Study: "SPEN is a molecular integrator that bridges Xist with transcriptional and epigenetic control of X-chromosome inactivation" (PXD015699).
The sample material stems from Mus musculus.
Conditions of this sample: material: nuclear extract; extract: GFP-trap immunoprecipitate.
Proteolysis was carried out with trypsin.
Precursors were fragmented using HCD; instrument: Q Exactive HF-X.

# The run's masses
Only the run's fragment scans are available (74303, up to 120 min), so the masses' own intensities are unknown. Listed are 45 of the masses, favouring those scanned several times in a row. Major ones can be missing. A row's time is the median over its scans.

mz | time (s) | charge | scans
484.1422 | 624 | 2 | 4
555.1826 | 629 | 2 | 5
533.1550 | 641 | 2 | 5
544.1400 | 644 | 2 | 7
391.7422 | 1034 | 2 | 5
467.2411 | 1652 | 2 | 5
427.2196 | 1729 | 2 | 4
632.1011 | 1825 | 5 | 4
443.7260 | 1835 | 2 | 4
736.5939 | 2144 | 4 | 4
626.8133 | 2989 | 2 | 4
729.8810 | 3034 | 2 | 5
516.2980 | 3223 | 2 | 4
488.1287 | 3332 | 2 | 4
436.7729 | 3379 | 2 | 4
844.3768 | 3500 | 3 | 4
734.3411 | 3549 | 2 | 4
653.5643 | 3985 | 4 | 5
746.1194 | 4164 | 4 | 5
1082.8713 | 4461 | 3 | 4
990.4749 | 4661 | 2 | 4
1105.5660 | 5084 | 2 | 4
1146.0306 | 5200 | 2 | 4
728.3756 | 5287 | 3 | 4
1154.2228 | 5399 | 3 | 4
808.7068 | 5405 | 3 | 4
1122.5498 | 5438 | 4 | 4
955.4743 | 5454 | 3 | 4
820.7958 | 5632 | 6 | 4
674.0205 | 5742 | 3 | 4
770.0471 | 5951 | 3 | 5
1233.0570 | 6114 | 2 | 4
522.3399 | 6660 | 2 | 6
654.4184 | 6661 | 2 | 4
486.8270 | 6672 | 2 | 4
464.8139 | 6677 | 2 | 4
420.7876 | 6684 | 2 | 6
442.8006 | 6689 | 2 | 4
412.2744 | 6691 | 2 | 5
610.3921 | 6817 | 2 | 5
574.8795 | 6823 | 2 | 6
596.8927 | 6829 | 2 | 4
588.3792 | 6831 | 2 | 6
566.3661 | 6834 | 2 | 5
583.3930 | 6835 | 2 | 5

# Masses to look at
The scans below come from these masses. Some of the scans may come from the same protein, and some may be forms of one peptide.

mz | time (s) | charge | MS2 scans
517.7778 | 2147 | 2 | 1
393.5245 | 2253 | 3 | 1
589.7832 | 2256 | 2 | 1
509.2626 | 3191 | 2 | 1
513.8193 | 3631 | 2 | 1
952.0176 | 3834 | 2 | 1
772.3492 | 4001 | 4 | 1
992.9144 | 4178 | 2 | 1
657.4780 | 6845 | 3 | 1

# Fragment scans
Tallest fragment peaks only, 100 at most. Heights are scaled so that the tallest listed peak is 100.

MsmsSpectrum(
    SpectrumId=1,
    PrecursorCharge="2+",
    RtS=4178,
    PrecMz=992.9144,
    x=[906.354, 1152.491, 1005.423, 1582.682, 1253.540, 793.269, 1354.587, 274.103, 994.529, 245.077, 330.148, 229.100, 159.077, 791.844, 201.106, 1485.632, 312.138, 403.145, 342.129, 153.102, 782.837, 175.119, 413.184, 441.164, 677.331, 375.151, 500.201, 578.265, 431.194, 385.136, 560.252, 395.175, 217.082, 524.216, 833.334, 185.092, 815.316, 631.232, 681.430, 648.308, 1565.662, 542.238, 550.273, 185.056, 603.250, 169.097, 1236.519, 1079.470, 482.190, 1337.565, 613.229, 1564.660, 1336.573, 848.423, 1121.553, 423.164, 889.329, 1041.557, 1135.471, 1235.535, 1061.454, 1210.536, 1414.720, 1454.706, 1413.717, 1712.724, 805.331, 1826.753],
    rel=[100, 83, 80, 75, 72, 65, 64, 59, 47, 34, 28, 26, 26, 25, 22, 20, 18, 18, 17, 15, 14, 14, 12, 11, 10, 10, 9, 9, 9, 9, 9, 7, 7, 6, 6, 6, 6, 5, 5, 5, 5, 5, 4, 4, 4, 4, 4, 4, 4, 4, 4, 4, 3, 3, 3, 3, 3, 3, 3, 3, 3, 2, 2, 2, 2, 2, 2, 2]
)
Candidate sequences: {"SADEPM[+15.9949]TTFVLCNE[-18.0106]CGNR": "very low, 15%", "SADEPM[+15.9949]T[-18.0106]TFVLCNECGNR": "very low, 10%", "SADEPM[+15.9949]TT[-18.0106]FVLCNECGNR": "very low, 10%"}
Localization is not certain.
From: Transcription elongation factor A protein 3 (Tcea3, P23881), if the peptide is right
Marked peaks, assuming the first: 175.119 [y1+] | 1485.632 [y13+] | 1582.682 [y14+] | 791.844 [y14++] | 1826.753 [y16+] | 159.077 [b2+] | 274.103 [b3+] | 403.145 [b4+] | 500.201 [b5+] | 1564.660 [y14-H2O+] | 1565.662 [y14-NH3+] | 782.837 [y14-H2O++] | 385.136 [b4-H2O+] | 482.190 [b5-H2O+] | 375.151 [a4+] | 342.129 [internal-DEP]

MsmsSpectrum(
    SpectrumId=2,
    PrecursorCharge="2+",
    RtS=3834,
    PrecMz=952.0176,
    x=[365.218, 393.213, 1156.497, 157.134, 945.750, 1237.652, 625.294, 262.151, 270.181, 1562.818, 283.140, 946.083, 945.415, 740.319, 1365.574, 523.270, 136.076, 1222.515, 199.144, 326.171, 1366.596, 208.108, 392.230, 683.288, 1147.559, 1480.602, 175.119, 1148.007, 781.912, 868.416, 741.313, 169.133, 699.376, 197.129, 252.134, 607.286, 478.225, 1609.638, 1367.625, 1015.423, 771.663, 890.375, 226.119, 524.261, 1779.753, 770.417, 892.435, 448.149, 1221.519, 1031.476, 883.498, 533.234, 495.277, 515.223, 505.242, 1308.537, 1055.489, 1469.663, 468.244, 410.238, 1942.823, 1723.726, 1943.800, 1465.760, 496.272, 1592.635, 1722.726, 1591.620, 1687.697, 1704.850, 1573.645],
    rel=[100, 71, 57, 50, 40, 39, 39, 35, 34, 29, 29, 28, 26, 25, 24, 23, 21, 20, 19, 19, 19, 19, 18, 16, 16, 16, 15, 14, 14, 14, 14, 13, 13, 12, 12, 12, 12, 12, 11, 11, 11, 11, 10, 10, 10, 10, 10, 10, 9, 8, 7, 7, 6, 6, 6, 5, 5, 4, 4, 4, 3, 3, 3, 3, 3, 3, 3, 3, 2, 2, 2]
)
Candidate sequences: {"VVAAPVEPEQLAGPELQR": "very high, 99%"}
From: Peptide deformylase, mitochondrial (Pdf, S4R2K0)
Marked peaks: 175.119 [y1+] | 699.376 [y6+] | 770.417 [y7+] | 883.498 [y8+] | 1237.652 [y11+] | 1465.760 [y13+] | 1562.818 [y14+] | 781.912 [y14++] | 199.144 [b2+] | 270.181 [b3+]
Likely co-fragmented peptide: QPAIMPGQSYGLEDGSCSYKDFSESR/3 at m/z 951.42, with 226.119 [b2+] | 262.151 [y2+] | 410.238 [b4+] | 478.225 [y4+] | 625.294 [y5+] | 740.319 [y6+] | 868.416 [y7+] | 1031.476 [y8+] | 1221.519 [y10+] | 1365.574 [y12+] | 1480.602 [y13+] | 1609.638 [y14+] | 1722.726 [y15+] | 1779.753 [y16+] | 1942.823 [y17+]

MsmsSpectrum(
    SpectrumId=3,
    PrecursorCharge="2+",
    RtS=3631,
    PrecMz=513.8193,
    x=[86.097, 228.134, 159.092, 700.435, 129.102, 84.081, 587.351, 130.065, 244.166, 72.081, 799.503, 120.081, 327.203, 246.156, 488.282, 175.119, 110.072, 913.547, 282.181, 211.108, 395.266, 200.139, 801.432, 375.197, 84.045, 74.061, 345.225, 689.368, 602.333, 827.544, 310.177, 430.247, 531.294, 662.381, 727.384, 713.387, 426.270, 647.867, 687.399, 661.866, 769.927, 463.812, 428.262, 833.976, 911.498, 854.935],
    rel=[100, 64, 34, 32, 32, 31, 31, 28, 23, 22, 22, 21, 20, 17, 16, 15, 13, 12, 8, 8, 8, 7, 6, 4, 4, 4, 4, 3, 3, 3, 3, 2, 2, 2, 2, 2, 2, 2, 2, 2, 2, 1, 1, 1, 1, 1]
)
Candidate sequences: {"INVLVLEAR": "very high, 99%"}
From: Amine oxidase [flavin-containing] A (Maoa, Q64133)
Marked peaks: 175.119 [y1+] | 246.156 [y2+] | 375.197 [y3+] | 488.282 [y4+] | 587.351 [y5+] | 700.435 [y6+] | 799.503 [y7+] | 913.547 [y8+] | 228.134 [b2+] | 327.203 [b3+] | 211.108 [b2-NH3+] | 310.177 [b3-NH3+] | 200.139 [a2+] | 426.270 [internal-NVLV] | 72.081 [immonium V] | 84.045 [immonium E-H2O] | 86.097 [immonium L/I]

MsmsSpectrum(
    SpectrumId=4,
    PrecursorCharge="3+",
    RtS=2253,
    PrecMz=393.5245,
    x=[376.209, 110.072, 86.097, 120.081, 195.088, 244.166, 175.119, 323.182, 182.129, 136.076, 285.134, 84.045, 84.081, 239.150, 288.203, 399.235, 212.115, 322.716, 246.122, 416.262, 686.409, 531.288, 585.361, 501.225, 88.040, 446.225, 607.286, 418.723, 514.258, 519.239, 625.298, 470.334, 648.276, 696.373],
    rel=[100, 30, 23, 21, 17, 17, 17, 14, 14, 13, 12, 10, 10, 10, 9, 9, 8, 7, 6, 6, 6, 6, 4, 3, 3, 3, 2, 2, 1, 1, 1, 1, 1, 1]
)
Candidate sequences: {"FHSFEDQLR": "very high, 99%"}
From: OCIA domain-containing protein 2 (Ociad2, Q9D8W7)
Marked peaks: 175.119 [y1+] | 288.203 [y2+] | 416.262 [y3+] | 531.288 [y4+] | 285.134 [b2+] | 519.239 [b4+] | 648.276 [b5+] | 399.235 [y3-NH3+] | 514.258 [y4-NH3+] | 501.225 [b4-H2O+] | 84.045 [immonium E-H2O] | 86.097 [immonium L/I] | 88.040 [immonium D] | 110.072 [immonium H] | 120.081 [immonium F]

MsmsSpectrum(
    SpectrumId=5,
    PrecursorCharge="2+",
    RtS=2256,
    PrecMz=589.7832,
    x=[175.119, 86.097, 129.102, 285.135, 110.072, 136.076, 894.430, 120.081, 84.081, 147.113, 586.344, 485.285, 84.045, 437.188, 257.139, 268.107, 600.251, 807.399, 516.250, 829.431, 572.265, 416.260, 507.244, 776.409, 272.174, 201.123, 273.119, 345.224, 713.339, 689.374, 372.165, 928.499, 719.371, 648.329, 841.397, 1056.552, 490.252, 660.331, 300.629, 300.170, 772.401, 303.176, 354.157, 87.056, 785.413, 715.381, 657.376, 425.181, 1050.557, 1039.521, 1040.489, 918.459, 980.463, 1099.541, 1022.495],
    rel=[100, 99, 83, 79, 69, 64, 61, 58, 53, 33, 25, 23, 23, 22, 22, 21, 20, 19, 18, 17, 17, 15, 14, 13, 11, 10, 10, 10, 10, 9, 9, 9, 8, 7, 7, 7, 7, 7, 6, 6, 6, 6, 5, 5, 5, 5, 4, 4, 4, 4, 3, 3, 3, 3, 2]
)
The same neutral mass as scan 4, at another charge and at about the same time. The peaks in common include scan 4's b2+, y1+ and y3+.
Candidate sequences: {"FHSFEDQLR": "very high, 99%"}
From: OCIA domain-containing protein 2 (Ociad2, Q9D8W7)
Marked peaks: 175.119 [y1+] | 416.260 [y3+] | 660.331 [y5+] | 807.399 [y6+] | 894.430 [y7+] | 516.250 [y8++] | 285.135 [b2+] | 372.165 [b3+] | 507.244 [y8-H2O++] | 354.157 [b3-H2O+] | 257.139 [a2+] | 84.045 [immonium E-H2O] | 86.097 [immonium L/I] | 110.072 [immonium H] | 120.081 [immonium F]

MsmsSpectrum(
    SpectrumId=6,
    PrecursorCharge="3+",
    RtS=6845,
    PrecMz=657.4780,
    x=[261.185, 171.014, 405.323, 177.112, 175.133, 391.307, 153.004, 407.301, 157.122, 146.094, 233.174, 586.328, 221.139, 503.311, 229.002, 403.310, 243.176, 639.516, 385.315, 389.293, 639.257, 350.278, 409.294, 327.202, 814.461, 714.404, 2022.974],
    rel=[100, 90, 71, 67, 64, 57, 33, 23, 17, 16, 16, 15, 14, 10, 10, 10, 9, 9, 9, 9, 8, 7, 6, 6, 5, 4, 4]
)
Candidate sequences: none found

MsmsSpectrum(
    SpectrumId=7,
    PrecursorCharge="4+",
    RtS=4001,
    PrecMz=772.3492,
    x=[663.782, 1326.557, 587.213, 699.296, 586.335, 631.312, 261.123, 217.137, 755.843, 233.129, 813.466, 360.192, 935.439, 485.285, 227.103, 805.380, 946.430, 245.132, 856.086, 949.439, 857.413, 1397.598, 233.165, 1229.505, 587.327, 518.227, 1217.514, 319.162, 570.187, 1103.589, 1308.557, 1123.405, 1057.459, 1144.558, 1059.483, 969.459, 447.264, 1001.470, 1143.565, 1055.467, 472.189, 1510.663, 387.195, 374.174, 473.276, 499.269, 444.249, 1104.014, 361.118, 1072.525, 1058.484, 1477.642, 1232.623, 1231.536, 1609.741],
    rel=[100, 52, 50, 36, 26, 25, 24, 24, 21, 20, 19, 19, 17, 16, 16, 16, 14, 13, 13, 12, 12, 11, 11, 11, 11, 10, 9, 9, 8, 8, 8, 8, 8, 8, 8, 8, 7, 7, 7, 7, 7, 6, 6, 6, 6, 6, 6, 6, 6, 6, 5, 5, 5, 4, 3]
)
Candidate sequences: {"MLESGLPEMNDPYVLAPGDDDDHQKDGK": "very high, 99%"}
From: Zinc finger protein 384 (Zfp384, Q3U1E7)
Marked peaks: 319.162 [y3+] | 447.264 [y4+] | 1057.459 [y9+] | 1229.505 [y11+] | 1326.557 [y12+] | 663.782 [y12++] | 1397.598 [y13+] | 699.296 [y13++] | 1510.663 [y14+] | 755.843 [y14++] | 1609.741 [y15+] | 805.380 [y15++] | 935.439 [y17++] | 245.132 [b2+] | 374.174 [b3+] | 518.227 [b5+] | 631.312 [b6+] | 857.413 [b8+] | 1217.514 [b11+] | 1477.642 [b13+] | 1308.557 [y12-H2O+] | 217.137 [a2+] | 227.103 [internal-PE] | 233.129 [internal-PY-CO] | 261.123 [internal-PY] | 360.192 [internal-PYV] | 361.118 [internal-MND] | 472.189 [internal-PEMN] | 473.276 [internal-PYVL] | 587.213 [internal-PEMND]

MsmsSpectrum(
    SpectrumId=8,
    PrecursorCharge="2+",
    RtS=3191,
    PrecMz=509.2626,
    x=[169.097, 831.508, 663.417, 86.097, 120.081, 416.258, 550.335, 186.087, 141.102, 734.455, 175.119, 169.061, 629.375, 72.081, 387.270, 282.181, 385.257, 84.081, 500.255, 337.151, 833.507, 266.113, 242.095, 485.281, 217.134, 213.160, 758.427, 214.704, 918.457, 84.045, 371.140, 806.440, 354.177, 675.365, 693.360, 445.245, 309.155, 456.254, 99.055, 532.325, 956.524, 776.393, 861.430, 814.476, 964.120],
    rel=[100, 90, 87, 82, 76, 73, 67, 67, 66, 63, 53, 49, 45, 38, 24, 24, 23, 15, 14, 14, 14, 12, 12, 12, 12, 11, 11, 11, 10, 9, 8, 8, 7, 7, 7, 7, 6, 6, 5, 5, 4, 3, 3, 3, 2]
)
Candidate sequences: {"QMEPFPLR": "high, 90%"}
From: Peptide deformylase, mitochondrial (Pdf, S4R2K0)
Marked peaks: 175.119 [y1+] | 385.257 [y3+] | 532.325 [y4+] | 629.375 [y5+] | 758.427 [y6+] | 242.095 [b2-H2O+] | 371.140 [b3-H2O+] | 500.255 [precursor-H2O++] | 84.045 [immonium E-H2O] | 86.097 [immonium L/I] | 120.081 [immonium F]
Likely co-fragmented peptide: ANPALYVLR/2 at m/z 508.80, with 186.087 [b2+] | 354.177 [b4+] | 387.270 [y3+] | 550.335 [y4+] | 663.417 [y5+] | 734.455 [y6+] | 831.508 [y7+]

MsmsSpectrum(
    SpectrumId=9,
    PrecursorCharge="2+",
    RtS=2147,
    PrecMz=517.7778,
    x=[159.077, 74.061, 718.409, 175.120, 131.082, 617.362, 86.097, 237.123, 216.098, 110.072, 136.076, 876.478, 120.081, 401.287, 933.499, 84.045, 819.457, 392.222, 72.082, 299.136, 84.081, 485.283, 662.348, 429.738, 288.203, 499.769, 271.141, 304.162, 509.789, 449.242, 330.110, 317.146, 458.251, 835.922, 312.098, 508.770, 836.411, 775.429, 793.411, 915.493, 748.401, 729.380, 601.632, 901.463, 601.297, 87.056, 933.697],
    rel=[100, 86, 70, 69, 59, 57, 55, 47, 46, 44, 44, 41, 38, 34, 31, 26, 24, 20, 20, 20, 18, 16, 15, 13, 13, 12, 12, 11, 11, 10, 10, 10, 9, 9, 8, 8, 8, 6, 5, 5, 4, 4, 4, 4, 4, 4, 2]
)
Candidate sequences: {"TGGTTTDLLR": "very high, 99%"}
From: Transcription elongation factor A protein 3 (Tcea3, P23881)
Marked peaks: 175.120 [y1+] | 288.203 [y2+] | 401.287 [y3+] | 617.362 [y5+] | 718.409 [y6+] | 819.457 [y7+] | 876.478 [y8+] | 933.499 [y9+] | 159.077 [b2+] | 216.098 [b3+] | 317.146 [b4+] | 429.738 [y8-H2O++] | 915.493 [y9-H2O+] | 458.251 [y9-H2O++] | 299.136 [b4-H2O+] | 74.061 [a1+] | 131.082 [a2+] | 508.770 [precursor-H2O++] | 86.097 [immonium L/I]

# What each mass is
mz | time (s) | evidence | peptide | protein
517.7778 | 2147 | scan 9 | TGGTTTDLLR | Tcea3
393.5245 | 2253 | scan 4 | FHSFEDQLR | Ociad2
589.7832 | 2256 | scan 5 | FHSFEDQLR | Ociad2
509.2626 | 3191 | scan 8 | QMEPFPLR | Pdf
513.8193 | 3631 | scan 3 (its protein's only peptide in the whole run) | INVLVLEAR | Maoa (rests on one peptide)
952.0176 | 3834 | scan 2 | VVAAPVEPEQLAGPELQR | Pdf
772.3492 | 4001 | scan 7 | MLESGLPEMNDPYVLAPGDDDDHQKDGK | Zfp384
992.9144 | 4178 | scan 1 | SADEPM[+15.9949]TTFVLCNE[-18.0106]CGNR (only a guess) | Tcea3, if the peptide is right
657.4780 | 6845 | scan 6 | no label | -

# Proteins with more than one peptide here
- Scans 2 and 8: 2 peptides of Peptide deformylase, mitochondrial (Pdf, S4R2K0). These scans cover residues 65-82 and 132-139 of its 231 residues.